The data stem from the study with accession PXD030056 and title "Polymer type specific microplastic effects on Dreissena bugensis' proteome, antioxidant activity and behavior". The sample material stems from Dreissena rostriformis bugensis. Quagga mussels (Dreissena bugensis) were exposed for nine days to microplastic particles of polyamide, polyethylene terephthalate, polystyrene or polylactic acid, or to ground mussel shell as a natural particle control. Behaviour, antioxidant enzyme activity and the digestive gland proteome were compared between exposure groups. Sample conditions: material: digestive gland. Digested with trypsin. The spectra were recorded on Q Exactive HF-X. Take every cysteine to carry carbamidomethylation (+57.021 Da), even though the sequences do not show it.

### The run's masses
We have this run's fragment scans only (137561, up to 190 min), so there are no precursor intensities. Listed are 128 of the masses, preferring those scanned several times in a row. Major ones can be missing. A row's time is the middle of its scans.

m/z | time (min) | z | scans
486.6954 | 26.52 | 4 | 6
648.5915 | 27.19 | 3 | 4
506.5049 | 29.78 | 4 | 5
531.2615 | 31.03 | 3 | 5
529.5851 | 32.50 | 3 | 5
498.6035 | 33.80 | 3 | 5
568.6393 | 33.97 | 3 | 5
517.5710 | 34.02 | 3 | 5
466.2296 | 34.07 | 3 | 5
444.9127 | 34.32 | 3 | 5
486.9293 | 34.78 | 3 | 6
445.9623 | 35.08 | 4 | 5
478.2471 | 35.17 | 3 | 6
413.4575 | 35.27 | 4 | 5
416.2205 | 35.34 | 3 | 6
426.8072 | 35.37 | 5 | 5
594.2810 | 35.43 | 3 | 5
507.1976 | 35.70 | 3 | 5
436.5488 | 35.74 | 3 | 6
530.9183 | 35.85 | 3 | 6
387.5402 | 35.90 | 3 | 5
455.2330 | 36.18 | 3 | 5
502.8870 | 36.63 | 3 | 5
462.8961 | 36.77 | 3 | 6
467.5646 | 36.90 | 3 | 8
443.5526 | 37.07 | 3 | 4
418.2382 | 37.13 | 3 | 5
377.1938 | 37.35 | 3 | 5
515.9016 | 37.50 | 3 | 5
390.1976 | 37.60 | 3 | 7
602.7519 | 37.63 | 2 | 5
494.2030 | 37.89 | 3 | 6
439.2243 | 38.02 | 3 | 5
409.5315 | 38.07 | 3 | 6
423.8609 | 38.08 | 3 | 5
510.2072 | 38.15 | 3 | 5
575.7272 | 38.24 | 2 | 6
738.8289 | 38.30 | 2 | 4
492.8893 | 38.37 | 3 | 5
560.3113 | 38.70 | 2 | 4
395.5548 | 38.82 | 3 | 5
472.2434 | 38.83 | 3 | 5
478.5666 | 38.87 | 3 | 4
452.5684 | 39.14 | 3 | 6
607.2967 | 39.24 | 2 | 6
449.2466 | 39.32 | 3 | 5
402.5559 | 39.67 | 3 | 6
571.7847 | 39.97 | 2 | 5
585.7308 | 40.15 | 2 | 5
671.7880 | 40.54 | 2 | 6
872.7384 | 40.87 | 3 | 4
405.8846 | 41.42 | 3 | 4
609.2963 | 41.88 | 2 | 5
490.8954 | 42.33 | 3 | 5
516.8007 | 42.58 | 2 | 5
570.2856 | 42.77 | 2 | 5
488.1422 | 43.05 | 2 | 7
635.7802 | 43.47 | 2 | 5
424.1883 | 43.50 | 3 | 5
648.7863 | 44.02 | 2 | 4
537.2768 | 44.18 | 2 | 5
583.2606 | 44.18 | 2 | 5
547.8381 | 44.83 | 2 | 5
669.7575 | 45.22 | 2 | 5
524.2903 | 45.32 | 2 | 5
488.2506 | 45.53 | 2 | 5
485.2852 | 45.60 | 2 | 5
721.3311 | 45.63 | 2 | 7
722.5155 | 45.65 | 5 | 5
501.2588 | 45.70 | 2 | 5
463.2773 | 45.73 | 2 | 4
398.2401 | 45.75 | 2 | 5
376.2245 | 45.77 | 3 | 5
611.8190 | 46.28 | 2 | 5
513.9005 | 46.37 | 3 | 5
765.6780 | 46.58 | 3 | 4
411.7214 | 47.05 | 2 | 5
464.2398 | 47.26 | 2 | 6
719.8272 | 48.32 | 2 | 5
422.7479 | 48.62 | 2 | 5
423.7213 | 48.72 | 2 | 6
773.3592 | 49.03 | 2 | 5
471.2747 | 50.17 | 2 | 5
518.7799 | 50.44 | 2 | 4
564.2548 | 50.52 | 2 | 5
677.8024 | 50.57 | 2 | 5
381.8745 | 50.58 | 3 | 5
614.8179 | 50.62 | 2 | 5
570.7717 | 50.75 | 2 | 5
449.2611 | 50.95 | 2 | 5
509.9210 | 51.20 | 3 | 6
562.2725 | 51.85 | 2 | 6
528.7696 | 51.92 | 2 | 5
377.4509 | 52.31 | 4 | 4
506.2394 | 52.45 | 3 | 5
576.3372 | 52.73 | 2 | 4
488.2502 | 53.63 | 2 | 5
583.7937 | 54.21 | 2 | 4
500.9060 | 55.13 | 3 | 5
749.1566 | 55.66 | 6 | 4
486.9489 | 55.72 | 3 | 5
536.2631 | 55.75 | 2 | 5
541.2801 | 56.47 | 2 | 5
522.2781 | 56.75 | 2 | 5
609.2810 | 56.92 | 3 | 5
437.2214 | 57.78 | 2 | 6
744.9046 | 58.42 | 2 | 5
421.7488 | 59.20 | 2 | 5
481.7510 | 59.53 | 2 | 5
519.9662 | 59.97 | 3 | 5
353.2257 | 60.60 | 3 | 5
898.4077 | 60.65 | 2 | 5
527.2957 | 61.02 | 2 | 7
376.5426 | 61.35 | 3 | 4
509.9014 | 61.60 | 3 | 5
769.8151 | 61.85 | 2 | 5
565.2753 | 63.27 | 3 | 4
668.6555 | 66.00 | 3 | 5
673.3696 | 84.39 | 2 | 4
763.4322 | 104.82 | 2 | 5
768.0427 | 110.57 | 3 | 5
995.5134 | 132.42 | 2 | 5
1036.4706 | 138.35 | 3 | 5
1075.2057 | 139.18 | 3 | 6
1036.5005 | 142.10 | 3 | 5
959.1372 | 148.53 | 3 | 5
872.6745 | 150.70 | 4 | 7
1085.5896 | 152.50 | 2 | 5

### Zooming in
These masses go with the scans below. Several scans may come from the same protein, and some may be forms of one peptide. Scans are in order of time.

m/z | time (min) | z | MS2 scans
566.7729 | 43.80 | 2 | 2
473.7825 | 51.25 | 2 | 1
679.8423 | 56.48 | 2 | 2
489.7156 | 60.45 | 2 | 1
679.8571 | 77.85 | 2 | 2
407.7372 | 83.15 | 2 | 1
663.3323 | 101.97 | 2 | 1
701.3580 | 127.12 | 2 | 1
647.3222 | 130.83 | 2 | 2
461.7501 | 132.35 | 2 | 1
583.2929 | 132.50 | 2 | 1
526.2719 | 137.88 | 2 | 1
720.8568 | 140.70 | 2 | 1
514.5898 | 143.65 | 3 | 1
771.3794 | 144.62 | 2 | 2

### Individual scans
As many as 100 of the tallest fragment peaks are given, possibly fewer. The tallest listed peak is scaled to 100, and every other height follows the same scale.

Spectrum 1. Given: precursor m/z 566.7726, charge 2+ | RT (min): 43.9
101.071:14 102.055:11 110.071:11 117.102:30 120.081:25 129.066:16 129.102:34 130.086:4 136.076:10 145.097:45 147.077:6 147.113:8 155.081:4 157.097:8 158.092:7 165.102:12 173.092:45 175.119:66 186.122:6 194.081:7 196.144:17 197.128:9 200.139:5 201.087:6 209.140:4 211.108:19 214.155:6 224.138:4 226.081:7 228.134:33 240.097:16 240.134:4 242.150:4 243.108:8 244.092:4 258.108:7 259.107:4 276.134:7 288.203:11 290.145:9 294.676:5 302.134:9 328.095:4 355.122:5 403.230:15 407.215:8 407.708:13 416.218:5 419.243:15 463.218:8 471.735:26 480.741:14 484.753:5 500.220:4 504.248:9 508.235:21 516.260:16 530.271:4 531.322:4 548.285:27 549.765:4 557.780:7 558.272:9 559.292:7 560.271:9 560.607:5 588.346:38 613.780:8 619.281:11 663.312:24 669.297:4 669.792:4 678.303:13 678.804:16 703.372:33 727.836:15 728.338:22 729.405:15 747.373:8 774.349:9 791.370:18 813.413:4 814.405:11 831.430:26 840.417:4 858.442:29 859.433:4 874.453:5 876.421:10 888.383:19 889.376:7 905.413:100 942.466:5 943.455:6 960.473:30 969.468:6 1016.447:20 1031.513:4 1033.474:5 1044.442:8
Candidate: VQNQDEMIR (confidence 99%)
From: ADP/ATP translocase (DPMN_023716, A0A9D4RBM8, Dreissena polymorpha)
Ions assigned:
175.119 y1
288.203 y2
419.243 y3
548.285 y4
663.312 y5
791.370 y6
905.413 y7
1033.474 y8
228.134 b2
158.092 y1-NH3
530.271 y4-H2O
774.349 y6-NH3
888.383 y7-NH3
1016.447 y8-NH3
508.235 y8-H2O^2+
211.108 b2-NH3
200.139 a2
101.071 imm Q
102.055 imm E

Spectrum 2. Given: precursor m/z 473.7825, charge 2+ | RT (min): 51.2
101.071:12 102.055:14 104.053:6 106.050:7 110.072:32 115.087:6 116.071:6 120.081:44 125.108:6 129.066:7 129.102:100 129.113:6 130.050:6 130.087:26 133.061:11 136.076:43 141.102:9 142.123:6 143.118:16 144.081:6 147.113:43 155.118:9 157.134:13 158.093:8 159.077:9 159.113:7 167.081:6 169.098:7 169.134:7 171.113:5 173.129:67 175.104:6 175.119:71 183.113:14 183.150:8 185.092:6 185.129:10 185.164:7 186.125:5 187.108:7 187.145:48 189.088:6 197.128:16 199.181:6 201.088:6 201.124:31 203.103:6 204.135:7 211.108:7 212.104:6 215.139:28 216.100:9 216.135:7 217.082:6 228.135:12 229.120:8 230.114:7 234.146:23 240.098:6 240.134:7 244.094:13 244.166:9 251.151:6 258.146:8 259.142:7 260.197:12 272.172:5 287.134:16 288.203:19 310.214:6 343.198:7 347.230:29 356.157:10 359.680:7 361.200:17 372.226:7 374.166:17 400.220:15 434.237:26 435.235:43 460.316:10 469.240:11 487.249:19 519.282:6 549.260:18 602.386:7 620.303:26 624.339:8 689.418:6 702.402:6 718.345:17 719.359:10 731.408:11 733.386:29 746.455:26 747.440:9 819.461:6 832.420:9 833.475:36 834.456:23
Candidate: LSGSAAIISK (confidence 99%)
From: ADP/ATP translocase (DPMN_023716, A0A9D4RBM8, Dreissena polymorpha)
Ions assigned:
147.113 y1
234.146 y2
347.230 y3
460.316 y4
602.386 y6
689.418 y7
833.475 y9
201.124 b2
258.146 b3
487.249 b6
129.102 y1-H2O
130.087 y1-NH3
216.135 y2-H2O
183.113 b2-H2O
240.134 b3-H2O
469.240 b6-H2O
173.129 a2
212.104 SAA-H2O internal
216.100 GSA internal
230.114 SAA internal
287.134 GSAA internal
343.198 SAAI internal

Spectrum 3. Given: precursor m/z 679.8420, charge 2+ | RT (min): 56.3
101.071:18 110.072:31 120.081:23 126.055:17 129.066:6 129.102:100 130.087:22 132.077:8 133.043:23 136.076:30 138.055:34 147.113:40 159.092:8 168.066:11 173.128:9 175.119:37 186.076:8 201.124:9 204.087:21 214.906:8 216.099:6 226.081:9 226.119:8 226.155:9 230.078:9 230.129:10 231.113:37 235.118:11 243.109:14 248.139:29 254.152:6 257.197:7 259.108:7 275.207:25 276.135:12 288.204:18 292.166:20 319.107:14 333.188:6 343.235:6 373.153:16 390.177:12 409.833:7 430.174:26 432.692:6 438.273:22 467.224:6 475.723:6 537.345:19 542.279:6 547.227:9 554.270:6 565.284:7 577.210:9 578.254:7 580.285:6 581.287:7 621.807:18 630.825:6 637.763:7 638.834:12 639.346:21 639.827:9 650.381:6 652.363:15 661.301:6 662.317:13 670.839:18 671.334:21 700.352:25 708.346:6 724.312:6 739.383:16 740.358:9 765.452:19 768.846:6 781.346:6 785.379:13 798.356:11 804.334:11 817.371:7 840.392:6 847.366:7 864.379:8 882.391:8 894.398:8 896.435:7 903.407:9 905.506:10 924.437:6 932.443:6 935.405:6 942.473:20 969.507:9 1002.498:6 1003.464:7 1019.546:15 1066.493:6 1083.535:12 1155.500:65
Candidate: QFNGM(ox)IDVYKK (confidence 99%)
From: ADP/ATP translocase (DPMN_023716, A0A9D4RBM8, Dreissena polymorpha)
Ions assigned:
147.113 y1
275.207 y2
438.273 y3
537.345 y4
652.363 y5
765.452 y6
969.507 y8
542.279 y9^2+
276.135 b2
390.177 b3
129.102 y1-H2O
130.087 y1-NH3
257.197 y2-H2O
905.506 y8-CH4SO
1019.546 y9-CH4SO
259.108 b2-NH3
373.153 b3-NH3
430.174 b4-NH3
577.210 b5-NH3
804.334 b7-H2O
903.407 b8-H2O
101.071 a1
248.139 a2
670.839 p-H2O^2+
671.334 p-NH3^2+
319.107 NGM(ox) internal
120.081 imm F
136.076 imm Y

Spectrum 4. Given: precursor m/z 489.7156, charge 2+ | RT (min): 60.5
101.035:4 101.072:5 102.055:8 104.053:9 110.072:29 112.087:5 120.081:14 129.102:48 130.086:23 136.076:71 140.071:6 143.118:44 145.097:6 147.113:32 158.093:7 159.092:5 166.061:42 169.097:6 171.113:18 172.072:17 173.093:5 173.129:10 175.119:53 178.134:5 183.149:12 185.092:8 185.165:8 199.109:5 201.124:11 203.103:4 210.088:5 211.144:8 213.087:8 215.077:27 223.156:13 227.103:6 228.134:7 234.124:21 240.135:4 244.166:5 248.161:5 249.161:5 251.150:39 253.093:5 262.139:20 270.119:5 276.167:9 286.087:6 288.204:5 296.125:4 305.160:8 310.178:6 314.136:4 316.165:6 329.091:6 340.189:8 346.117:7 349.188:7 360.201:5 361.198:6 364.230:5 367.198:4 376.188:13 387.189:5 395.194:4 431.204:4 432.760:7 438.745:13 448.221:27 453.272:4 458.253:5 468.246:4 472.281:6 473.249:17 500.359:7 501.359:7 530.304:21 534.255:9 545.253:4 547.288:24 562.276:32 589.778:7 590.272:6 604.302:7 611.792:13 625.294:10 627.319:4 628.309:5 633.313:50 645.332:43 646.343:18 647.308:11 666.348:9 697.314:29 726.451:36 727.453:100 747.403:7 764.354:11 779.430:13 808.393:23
Candidate: (carb)-GNMANCIR (confidence 85%)
From: ADP/ATP translocase (DPMN_023716, A0A9D4RBM8, Dreissena polymorpha)
Ions assigned:
175.119 y1
288.204 y2
562.276 y4
633.313 y5
764.354 y6
101.035 b1
215.077 b2
346.117 b3
158.093 y1-NH3
431.204 y3-NH3
545.253 y4-NH3
329.091 b3-NH3
104.053 imm M
112.087 imm R-NH3

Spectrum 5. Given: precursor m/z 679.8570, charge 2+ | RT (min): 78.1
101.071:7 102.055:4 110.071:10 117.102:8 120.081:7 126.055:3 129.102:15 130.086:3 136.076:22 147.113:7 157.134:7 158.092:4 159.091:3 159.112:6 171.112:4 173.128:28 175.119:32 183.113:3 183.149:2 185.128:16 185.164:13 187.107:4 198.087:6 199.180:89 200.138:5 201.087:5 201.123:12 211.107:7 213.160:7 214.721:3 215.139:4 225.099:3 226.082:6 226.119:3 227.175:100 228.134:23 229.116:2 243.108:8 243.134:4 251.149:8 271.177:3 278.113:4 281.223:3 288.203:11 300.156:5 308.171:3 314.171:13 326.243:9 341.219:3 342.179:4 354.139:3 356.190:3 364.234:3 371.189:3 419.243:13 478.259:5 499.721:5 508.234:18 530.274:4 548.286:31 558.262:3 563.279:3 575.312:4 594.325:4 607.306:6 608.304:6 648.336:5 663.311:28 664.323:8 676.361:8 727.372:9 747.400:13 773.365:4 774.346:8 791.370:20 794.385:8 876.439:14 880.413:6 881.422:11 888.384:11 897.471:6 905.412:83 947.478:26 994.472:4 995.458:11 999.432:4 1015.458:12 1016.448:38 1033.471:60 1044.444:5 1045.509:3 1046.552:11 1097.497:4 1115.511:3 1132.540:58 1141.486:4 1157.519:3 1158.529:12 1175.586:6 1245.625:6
Relative to scan 1, this peptide measures about 226.17 Da heavier. The peaks in common include scan 1's y1, y2, y3, y4, y5, y6, y7 and y8.
Candidate: LLVQNQDEMIR (confidence 99%)
From: ADP/ATP translocase (DPMN_023716, A0A9D4RBM8, Dreissena polymorpha)
Ions assigned:
175.119 y1
288.203 y2
419.243 y3
548.286 y4
663.311 y5
791.370 y6
905.412 y7
1033.471 y8
1132.540 y9
1245.625 y10
227.175 b2
326.243 b3
158.092 y1-NH3
271.177 y2-NH3
530.274 y4-H2O
773.365 y6-H2O
774.346 y6-NH3
888.384 y7-NH3
1015.458 y8-H2O
1016.448 y8-NH3
508.234 y8-H2O^2+
1115.511 y9-NH3
558.262 y9-NH3^2+
199.180 a2
185.164 LV-CO internal
200.138 VQ-CO internal
213.160 LV internal
228.134 VQ internal
243.108 QN internal
341.219 LVQ internal
342.179 VQN internal
101.071 imm Q
102.055 imm E
Looks chimeric with: SIYNSWETTTR, charge 2, m/z 679.32; its peaks: b2 201.123, y4 478.259, y5 607.306, y7 880.413, y9 1157.519

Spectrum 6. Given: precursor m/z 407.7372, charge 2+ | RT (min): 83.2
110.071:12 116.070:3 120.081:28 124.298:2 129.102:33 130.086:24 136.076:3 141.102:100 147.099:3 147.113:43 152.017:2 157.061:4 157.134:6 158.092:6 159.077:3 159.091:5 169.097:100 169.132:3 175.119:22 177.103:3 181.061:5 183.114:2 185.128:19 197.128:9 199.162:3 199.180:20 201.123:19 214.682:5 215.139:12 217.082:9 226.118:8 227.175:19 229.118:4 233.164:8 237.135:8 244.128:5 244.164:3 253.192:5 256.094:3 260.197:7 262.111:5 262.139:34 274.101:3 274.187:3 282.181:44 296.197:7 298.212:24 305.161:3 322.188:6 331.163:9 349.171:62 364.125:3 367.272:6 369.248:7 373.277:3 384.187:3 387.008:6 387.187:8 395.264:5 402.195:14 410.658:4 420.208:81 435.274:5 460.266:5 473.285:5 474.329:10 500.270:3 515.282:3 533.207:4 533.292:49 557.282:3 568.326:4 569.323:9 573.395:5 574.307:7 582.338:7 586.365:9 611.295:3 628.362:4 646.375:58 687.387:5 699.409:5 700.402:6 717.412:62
Candidate: PALIASDK (confidence 99%)
From: ADP/ATP translocase (DPMN_023716, A0A9D4RBM8, Dreissena polymorpha)
Ions assigned:
147.113 y1
262.139 y2
349.171 y3
420.208 y4
533.292 y5
646.375 y6
717.412 y7
169.097 b2
282.181 b3
395.264 b4
129.102 y1-H2O
130.086 y1-NH3
244.128 y2-H2O
331.163 y3-H2O
402.195 y4-H2O
515.282 y5-H2O
628.362 y6-H2O
699.409 y7-H2O
141.102 a2
367.272 a4
157.134 AL-CO internal
159.077 AS internal
185.128 AL internal
199.180 LI-CO internal
227.175 LI internal
256.094 ASD-H2O internal
274.101 ASD internal
298.212 ALI internal
369.248 ALIA internal
387.187 IASD internal

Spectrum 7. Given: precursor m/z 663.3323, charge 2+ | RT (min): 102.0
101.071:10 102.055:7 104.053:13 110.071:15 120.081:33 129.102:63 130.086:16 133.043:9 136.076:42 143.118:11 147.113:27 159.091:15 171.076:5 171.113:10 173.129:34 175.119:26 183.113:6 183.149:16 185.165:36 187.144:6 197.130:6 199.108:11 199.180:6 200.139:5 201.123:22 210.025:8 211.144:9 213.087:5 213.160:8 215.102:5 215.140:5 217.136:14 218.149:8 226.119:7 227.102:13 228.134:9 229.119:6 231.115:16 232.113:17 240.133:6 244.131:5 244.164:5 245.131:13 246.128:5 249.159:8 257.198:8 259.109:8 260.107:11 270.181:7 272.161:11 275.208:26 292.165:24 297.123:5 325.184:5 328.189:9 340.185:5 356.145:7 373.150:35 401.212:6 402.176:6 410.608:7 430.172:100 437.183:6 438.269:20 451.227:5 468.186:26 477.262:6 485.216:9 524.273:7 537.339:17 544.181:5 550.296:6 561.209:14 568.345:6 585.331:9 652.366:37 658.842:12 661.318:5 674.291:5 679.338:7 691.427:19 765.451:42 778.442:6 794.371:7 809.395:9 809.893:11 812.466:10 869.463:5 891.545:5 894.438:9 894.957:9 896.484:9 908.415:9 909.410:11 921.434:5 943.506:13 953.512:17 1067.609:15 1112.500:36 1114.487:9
Compared with scan 3, this peptide measures about 33.02 Da lighter. Shared peaks include scan 3's y1, y2, y3, y4, y5 and y6.
Candidate: (pyro)-QFNGMIDVYKK (confidence 99%)
From: ADP/ATP translocase (DPMN_023716, A0A9D4RBM8, Dreissena polymorpha)
Ions assigned:
147.113 y1
275.208 y2
438.269 y3
537.339 y4
652.366 y5
765.451 y6
896.484 y7
953.512 y8
477.262 y8^2+
259.109 b2
373.150 b3
430.172 b4
561.209 b5
674.291 b6
129.102 y1-H2O
130.086 y1-NH3
257.198 y2-H2O
544.181 b5-NH3
231.115 a2
402.176 a4
328.189 IDV internal
101.071 imm Q
104.053 imm M
120.081 imm F
136.076 imm Y

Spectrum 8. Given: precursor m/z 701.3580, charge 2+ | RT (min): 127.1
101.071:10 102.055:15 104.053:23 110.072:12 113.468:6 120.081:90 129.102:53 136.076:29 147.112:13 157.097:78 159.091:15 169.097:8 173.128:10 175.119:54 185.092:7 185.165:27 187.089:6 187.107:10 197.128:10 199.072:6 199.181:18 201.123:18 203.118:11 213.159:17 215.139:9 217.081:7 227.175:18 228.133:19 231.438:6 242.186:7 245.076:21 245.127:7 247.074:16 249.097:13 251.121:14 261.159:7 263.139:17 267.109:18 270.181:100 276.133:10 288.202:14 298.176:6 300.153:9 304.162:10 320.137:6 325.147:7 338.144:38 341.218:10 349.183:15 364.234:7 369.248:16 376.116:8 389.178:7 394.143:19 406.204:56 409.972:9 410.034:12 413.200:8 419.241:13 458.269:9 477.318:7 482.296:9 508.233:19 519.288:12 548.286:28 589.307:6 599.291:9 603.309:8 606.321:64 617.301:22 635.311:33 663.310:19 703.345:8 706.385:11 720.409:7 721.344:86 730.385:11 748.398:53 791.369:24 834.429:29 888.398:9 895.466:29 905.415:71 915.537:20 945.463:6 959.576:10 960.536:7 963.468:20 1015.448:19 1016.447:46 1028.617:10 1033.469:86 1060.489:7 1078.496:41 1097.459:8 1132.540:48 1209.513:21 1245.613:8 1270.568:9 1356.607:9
Compared with scan 5, the neutral mass is about 43.00 Da heavier. The peaks in common include scan 5's y3, y4, y5, y6, y7, y8, y9 and y10. Shifted by that mass: that scan's b2 to 270.181, b3 to 369.248.
Candidate: (carb)-LLVQNQDEMIR (confidence 90%)
From: ADP/ATP translocase (DPMN_023716, A0A9D4RBM8, Dreissena polymorpha)
Ions assigned:
175.119 y1
288.202 y2
419.241 y3
548.286 y4
663.310 y5
791.369 y6
905.415 y7
1033.469 y8
1132.540 y9
1245.613 y10
157.097 b1
270.181 b2
369.248 b3
1016.447 y8-NH3
508.233 y8-H2O^2+
129.102 a1
242.186 a2
341.218 LVQ internal
376.116 DEM internal
101.071 imm Q
102.055 imm E
104.053 imm M

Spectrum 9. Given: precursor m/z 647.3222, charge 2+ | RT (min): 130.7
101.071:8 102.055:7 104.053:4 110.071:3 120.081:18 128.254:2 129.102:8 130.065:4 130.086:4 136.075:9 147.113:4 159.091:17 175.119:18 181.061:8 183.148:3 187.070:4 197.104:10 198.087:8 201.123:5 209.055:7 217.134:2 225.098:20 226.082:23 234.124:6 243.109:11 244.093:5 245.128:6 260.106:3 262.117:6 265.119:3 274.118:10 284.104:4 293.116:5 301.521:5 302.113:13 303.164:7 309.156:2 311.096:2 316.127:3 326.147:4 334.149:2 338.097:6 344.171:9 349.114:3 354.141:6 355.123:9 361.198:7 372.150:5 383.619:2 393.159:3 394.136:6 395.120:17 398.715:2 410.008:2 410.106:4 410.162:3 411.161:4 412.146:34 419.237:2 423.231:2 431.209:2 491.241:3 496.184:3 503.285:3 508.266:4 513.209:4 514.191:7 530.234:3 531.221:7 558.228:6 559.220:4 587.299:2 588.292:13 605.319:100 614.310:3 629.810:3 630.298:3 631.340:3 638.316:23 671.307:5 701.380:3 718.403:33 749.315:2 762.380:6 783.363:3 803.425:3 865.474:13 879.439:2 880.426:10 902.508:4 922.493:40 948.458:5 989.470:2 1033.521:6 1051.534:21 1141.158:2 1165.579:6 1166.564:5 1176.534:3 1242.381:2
Candidate: QNEGFLPFWR (confidence 99%)
From: ADP/ATP translocase (DPMN_023716, A0A9D4RBM8, Dreissena polymorpha)
Ions assigned:
175.119 y1
361.198 y2
508.266 y3
605.319 y4
718.403 y5
865.474 y6
922.493 y7
1051.534 y8
1165.579 y9
243.109 b2
372.150 b3
344.171 y2-NH3
491.241 y3-NH3
588.292 y4-NH3
701.380 y5-NH3
1033.521 y8-H2O
225.098 b2-H2O
226.082 b2-NH3
354.141 b3-H2O
355.123 b3-NH3
411.161 b4-H2O
412.146 b4-NH3
558.228 b5-H2O
559.220 b5-NH3
101.071 a1
638.316 p-H2O^2+
187.070 EG internal
217.134 PF-CO internal
244.093 NE internal
245.128 PF internal
431.209 PFW internal
102.055 imm E
120.081 imm F
159.091 imm W

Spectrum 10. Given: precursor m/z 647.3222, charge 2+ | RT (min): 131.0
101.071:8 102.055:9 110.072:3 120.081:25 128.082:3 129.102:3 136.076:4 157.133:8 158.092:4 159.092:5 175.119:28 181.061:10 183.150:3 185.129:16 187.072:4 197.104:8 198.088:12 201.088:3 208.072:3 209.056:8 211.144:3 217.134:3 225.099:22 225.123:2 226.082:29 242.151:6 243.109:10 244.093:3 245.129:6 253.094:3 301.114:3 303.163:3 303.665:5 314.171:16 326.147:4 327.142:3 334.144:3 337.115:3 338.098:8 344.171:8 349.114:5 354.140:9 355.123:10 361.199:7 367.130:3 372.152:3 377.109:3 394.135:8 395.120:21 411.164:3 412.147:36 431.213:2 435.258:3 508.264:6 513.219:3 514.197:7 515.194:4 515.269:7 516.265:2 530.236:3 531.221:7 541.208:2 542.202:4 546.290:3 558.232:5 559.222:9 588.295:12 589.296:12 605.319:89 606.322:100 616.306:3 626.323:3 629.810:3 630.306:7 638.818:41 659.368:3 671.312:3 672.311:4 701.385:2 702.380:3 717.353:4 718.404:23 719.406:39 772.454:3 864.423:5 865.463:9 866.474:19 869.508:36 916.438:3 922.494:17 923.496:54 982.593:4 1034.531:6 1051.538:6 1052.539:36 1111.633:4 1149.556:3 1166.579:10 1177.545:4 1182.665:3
The same precursor as scan 9 and at about the same time. Recurring here: scan 9's b3, y1, y2, y3, y4, y5, y7 and y8.
Candidate: QNEGFLPFWR (confidence 99%)
From: ADP/ATP translocase (DPMN_023716, A0A9D4RBM8, Dreissena polymorpha)
Ions assigned:
175.119 y1
361.199 y2
508.264 y3
605.319 y4
718.404 y5
922.494 y7
1051.538 y8
243.109 b2
372.152 b3
158.092 y1-NH3
344.171 y2-NH3
588.295 y4-NH3
225.099 b2-H2O
226.082 b2-NH3
354.140 b3-H2O
355.123 b3-NH3
411.164 b4-H2O
412.147 b4-NH3
558.232 b5-H2O
671.312 b6-H2O
101.071 a1
183.150 LP-CO internal
187.072 EG internal
211.144 LP internal
217.134 PF-CO internal
244.093 NE internal
245.129 PF internal
301.114 NEG internal
102.055 imm E
120.081 imm F
159.092 imm W

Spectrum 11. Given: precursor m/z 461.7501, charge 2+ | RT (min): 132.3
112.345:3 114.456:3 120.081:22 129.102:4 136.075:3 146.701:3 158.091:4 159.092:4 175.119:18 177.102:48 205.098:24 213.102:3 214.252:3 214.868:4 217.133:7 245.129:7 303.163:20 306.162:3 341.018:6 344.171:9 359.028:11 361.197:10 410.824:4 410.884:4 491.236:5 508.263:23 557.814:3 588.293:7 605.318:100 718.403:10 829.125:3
Relative to scan 9, this peptide measures about 371.14 Da lighter. The peaks in common include that scan's y1, y2, y3, y4 and y5.
Candidate: GFLPFWR (confidence 99%)
From: ADP/ATP translocase (DPMN_023716, A0A9D4RBM8, Dreissena polymorpha)
Ions assigned:
175.119 y1
361.197 y2
508.263 y3
605.318 y4
303.163 y4^2+
718.403 y5
205.098 b2
158.091 y1-NH3
344.171 y2-NH3
491.236 y3-NH3
588.293 y4-NH3
177.102 a2
217.133 PF-CO internal
245.129 PF internal
120.081 imm F
159.092 imm W

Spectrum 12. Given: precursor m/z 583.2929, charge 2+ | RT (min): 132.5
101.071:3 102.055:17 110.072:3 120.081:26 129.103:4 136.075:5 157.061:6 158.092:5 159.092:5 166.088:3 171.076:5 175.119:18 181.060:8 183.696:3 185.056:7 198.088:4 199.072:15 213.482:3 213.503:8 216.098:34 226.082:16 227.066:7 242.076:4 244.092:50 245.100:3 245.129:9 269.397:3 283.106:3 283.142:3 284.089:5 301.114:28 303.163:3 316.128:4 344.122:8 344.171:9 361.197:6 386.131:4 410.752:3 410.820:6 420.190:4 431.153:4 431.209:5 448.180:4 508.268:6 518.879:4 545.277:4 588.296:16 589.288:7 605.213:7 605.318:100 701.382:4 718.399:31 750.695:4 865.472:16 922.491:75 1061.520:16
Compared with scan 9, this peptide measures about 128.06 Da lighter. Shared peaks include scan 9's y1, y2, y3, y4, y5, y6 and y7. Shifted by that mass: scan 9's b3 to 244.092 (b2 here).
Candidate: NEGFLPFWR (confidence 99%)
From: ADP/ATP translocase (DPMN_023716, A0A9D4RBM8, Dreissena polymorpha)
Ions assigned:
175.119 y1
361.197 y2
508.268 y3
605.318 y4
303.163 y4^2+
718.399 y5
865.472 y6
922.491 y7
244.092 b2
301.114 b3
448.180 b4
158.092 y1-NH3
344.171 y2-NH3
588.296 y4-NH3
701.382 y5-NH3
226.082 b2-H2O
227.066 b2-NH3
283.106 b3-H2O
284.089 b3-NH3
431.153 b4-NH3
216.098 a2
420.190 a4
245.129 PF internal
431.209 PFW internal
102.055 imm E
120.081 imm F
159.092 imm W

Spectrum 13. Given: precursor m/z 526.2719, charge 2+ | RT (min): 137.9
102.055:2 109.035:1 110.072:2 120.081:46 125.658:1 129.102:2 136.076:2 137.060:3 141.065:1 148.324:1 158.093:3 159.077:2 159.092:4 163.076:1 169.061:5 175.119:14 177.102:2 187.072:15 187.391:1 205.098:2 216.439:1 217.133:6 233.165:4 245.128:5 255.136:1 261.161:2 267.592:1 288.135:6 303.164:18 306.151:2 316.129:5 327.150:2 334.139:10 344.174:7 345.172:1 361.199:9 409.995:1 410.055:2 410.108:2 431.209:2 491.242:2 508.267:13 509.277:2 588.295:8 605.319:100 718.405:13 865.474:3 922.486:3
Compared with scan 12, this peptide measures about 114.04 Da lighter. Recurring here: that scan's y1, y2, y3, y4, y4^2+, y5, y6 and y7. Moved by the same mass: scan 12's b3 to 187.072 (b2 here), b4 to 334.139 (b3 here).
Candidate: EGFLPFWR (confidence 99%)
From: ADP/ATP translocase (DPMN_023716, A0A9D4RBM8, Dreissena polymorpha)
Ions assigned:
175.119 y1
361.199 y2
508.267 y3
605.319 y4
303.164 y4^2+
718.405 y5
865.474 y6
922.486 y7
187.072 b2
334.139 b3
158.093 y1-NH3
344.174 y2-NH3
491.242 y3-NH3
588.295 y4-NH3
169.061 b2-H2O
316.129 b3-H2O
102.055 a1
159.077 a2
177.102 GF-CO internal
205.098 GF internal
217.133 PF-CO internal
233.165 FL-CO internal
245.128 PF internal
261.161 FL internal
431.209 PFW internal
120.081 imm F
159.092 imm W

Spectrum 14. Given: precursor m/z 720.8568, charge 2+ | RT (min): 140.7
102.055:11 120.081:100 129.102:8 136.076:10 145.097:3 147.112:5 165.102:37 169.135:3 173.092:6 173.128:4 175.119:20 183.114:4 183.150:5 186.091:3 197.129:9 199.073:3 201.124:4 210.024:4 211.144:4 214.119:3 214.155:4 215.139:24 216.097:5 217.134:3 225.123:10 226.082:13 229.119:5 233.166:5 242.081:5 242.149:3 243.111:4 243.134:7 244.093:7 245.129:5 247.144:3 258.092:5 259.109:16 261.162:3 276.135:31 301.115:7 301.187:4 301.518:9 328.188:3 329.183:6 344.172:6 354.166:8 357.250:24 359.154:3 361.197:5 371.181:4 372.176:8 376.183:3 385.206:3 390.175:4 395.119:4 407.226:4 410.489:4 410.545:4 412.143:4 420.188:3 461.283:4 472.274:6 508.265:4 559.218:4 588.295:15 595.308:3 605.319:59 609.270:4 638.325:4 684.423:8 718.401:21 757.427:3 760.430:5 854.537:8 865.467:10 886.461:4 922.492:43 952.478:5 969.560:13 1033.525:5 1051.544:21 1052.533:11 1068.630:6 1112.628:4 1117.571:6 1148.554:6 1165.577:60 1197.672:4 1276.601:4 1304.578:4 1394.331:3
Against scan 9, this peptide measures about 147.07 Da heavier. Shared peaks include scan 9's y2, y3, y4, y5, y6, y7, y8 and y9. Shifted by that mass: scan 9's b2 to 390.175 (b3 here).
Candidate: FQNEGFLPFWR (confidence 99%)
From: ADP/ATP translocase (DPMN_023716, A0A9D4RBM8, Dreissena polymorpha)
Ions assigned:
175.119 y1
361.197 y2
508.265 y3
605.319 y4
718.401 y5
865.467 y6
922.492 y7
1051.544 y8
1165.577 y9
276.135 b2
390.175 b3
344.172 y2-NH3
588.295 y4-NH3
1033.525 y8-H2O
1148.554 y9-NH3
1276.601 y10-NH3
259.109 b2-NH3
559.218 b5-NH3
183.150 LP-CO internal
211.144 LP internal
216.097 NE-CO internal
217.134 PF-CO internal
226.082 NE-H2O internal
233.166 FL-CO internal
243.111 QN internal
244.093 NE internal
245.129 PF internal
261.162 FL internal
301.115 NEG internal
102.055 imm E
120.081 imm F

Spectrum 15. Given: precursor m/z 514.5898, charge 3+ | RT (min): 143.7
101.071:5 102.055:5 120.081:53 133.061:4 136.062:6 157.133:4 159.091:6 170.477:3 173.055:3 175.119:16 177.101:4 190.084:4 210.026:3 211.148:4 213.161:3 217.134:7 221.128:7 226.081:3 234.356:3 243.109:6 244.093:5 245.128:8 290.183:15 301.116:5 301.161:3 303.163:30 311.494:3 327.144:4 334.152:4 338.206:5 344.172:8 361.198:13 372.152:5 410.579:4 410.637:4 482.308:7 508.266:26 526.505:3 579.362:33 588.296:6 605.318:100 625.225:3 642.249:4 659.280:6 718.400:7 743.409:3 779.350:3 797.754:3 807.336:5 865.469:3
Against scan 14, the neutral mass is about 101.05 Da heavier. Recurring here: that scan's y1, y2, y3, y4, y5 and y6.
Candidate: TFQNEGFLPFWR (confidence 99%)
From: ADP/ATP translocase (DPMN_023716, A0A9D4RBM8, Dreissena polymorpha)
Ions assigned:
175.119 y1
361.198 y2
508.266 y3
605.318 y4
303.163 y4^2+
718.400 y5
865.469 y6
344.172 y2-NH3
588.296 y4-NH3
659.280 b6-H2O
807.336 b7-NH3
221.128 a2
217.134 PF-CO internal
226.081 NE-H2O internal
243.109 QN internal
244.093 NE internal
245.128 PF internal
301.116 NEG internal
334.152 FW internal
372.152 QNE internal
101.071 imm Q
102.055 imm E
120.081 imm F
159.091 imm W

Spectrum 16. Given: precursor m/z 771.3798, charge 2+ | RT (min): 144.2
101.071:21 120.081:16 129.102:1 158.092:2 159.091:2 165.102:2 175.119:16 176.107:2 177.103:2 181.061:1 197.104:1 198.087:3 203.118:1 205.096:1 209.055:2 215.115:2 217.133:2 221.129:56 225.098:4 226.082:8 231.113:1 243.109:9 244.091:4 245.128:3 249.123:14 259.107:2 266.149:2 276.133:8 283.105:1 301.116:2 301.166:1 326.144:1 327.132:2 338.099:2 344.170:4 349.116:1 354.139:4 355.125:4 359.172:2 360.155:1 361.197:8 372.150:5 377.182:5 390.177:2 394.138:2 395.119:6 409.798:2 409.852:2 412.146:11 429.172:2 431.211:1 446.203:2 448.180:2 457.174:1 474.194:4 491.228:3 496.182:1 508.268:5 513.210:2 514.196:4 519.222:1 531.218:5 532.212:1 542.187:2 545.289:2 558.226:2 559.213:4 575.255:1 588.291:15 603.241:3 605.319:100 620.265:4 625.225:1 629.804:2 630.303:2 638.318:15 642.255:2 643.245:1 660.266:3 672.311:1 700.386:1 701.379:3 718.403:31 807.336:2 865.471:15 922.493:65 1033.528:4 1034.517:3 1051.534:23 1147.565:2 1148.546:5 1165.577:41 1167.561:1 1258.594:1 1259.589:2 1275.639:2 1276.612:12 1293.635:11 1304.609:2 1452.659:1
The same neutral mass as scan 15, at another charge. The peaks in common include that scan's y1, y2, y3, y4, y5 and y6.
Candidate: TFQNEGFLPFWR (confidence 99%)
From: ADP/ATP translocase (DPMN_023716, A0A9D4RBM8, Dreissena polymorpha)
Ions assigned:
175.119 y1
361.197 y2
508.268 y3
605.319 y4
718.403 y5
865.471 y6
922.493 y7
1051.534 y8
1165.577 y9
1293.635 y10
249.123 b2
377.182 b3
491.228 b4
620.265 b5
158.092 y1-NH3
344.170 y2-NH3
588.291 y4-NH3
701.379 y5-NH3
1033.528 y8-H2O
1034.517 y8-NH3
1147.565 y9-H2O
1148.546 y9-NH3
1276.612 y10-NH3
638.318 y10-H2O^2+
231.113 b2-H2O
359.172 b3-H2O
360.155 b3-NH3
474.194 b4-NH3
603.241 b5-NH3
660.266 b6-NH3
807.336 b7-NH3
221.129 a2
177.103 GF-CO internal
205.096 GF internal
215.115 QN-CO internal
217.133 PF-CO internal
226.082 NE-H2O internal
243.109 QN internal
244.091 NE internal
245.128 PF internal
276.133 FQ internal
283.105 NEG-H2O internal
301.116 NEG internal
354.139 QNE-H2O internal
372.150 QNE internal
390.177 FQN internal
429.172 QNEG internal
431.211 PFW internal
448.180 NEGF internal
519.222 FQNE internal
101.071 imm Q
120.081 imm F
159.091 imm W

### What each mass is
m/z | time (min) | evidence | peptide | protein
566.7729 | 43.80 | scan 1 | VQNQDEMIR | ADP/ATP translocase (A0A9D4RBM8)
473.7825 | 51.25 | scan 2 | LSGSAAIISK | ADP/ATP translocase (A0A9D4RBM8)
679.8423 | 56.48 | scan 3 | QFNGM(ox)IDVYKK | ADP/ATP translocase (A0A9D4RBM8)
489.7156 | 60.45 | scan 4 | (carb)-GNMANCIR | ADP/ATP translocase (A0A9D4RBM8)
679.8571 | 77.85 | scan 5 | LLVQNQDEMIR | ADP/ATP translocase (A0A9D4RBM8)
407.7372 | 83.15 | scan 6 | PALIASDK | ADP/ATP translocase (A0A9D4RBM8)
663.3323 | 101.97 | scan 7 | (pyro)-QFNGMIDVYKK | ADP/ATP translocase (A0A9D4RBM8)
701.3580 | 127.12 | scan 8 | (carb)-LLVQNQDEMIR | ADP/ATP translocase (A0A9D4RBM8)
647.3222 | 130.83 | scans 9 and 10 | QNEGFLPFWR | ADP/ATP translocase (A0A9D4RBM8)
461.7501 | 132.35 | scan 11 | GFLPFWR | ADP/ATP translocase (A0A9D4RBM8)
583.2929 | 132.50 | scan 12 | NEGFLPFWR | ADP/ATP translocase (A0A9D4RBM8)
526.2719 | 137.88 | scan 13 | EGFLPFWR | ADP/ATP translocase (A0A9D4RBM8)
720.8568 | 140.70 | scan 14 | FQNEGFLPFWR | ADP/ATP translocase (A0A9D4RBM8)
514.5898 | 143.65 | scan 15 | TFQNEGFLPFWR | ADP/ATP translocase (A0A9D4RBM8)
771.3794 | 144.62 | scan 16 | TFQNEGFLPFWR | ADP/ATP translocase (A0A9D4RBM8)

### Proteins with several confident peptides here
- Scans 1, 2, 3, 4, 5, 6, 7, 8, 9, 10, 11, 12, 13, 14, 15 and 16: 12 peptides of ADP/ATP translocase (DPMN_023716, A0A9D4RBM8, Dreissena polymorpha). These scans cover residues 4-11, 20-29, 40-50, 68-87 and 160-170 of its 310 residues.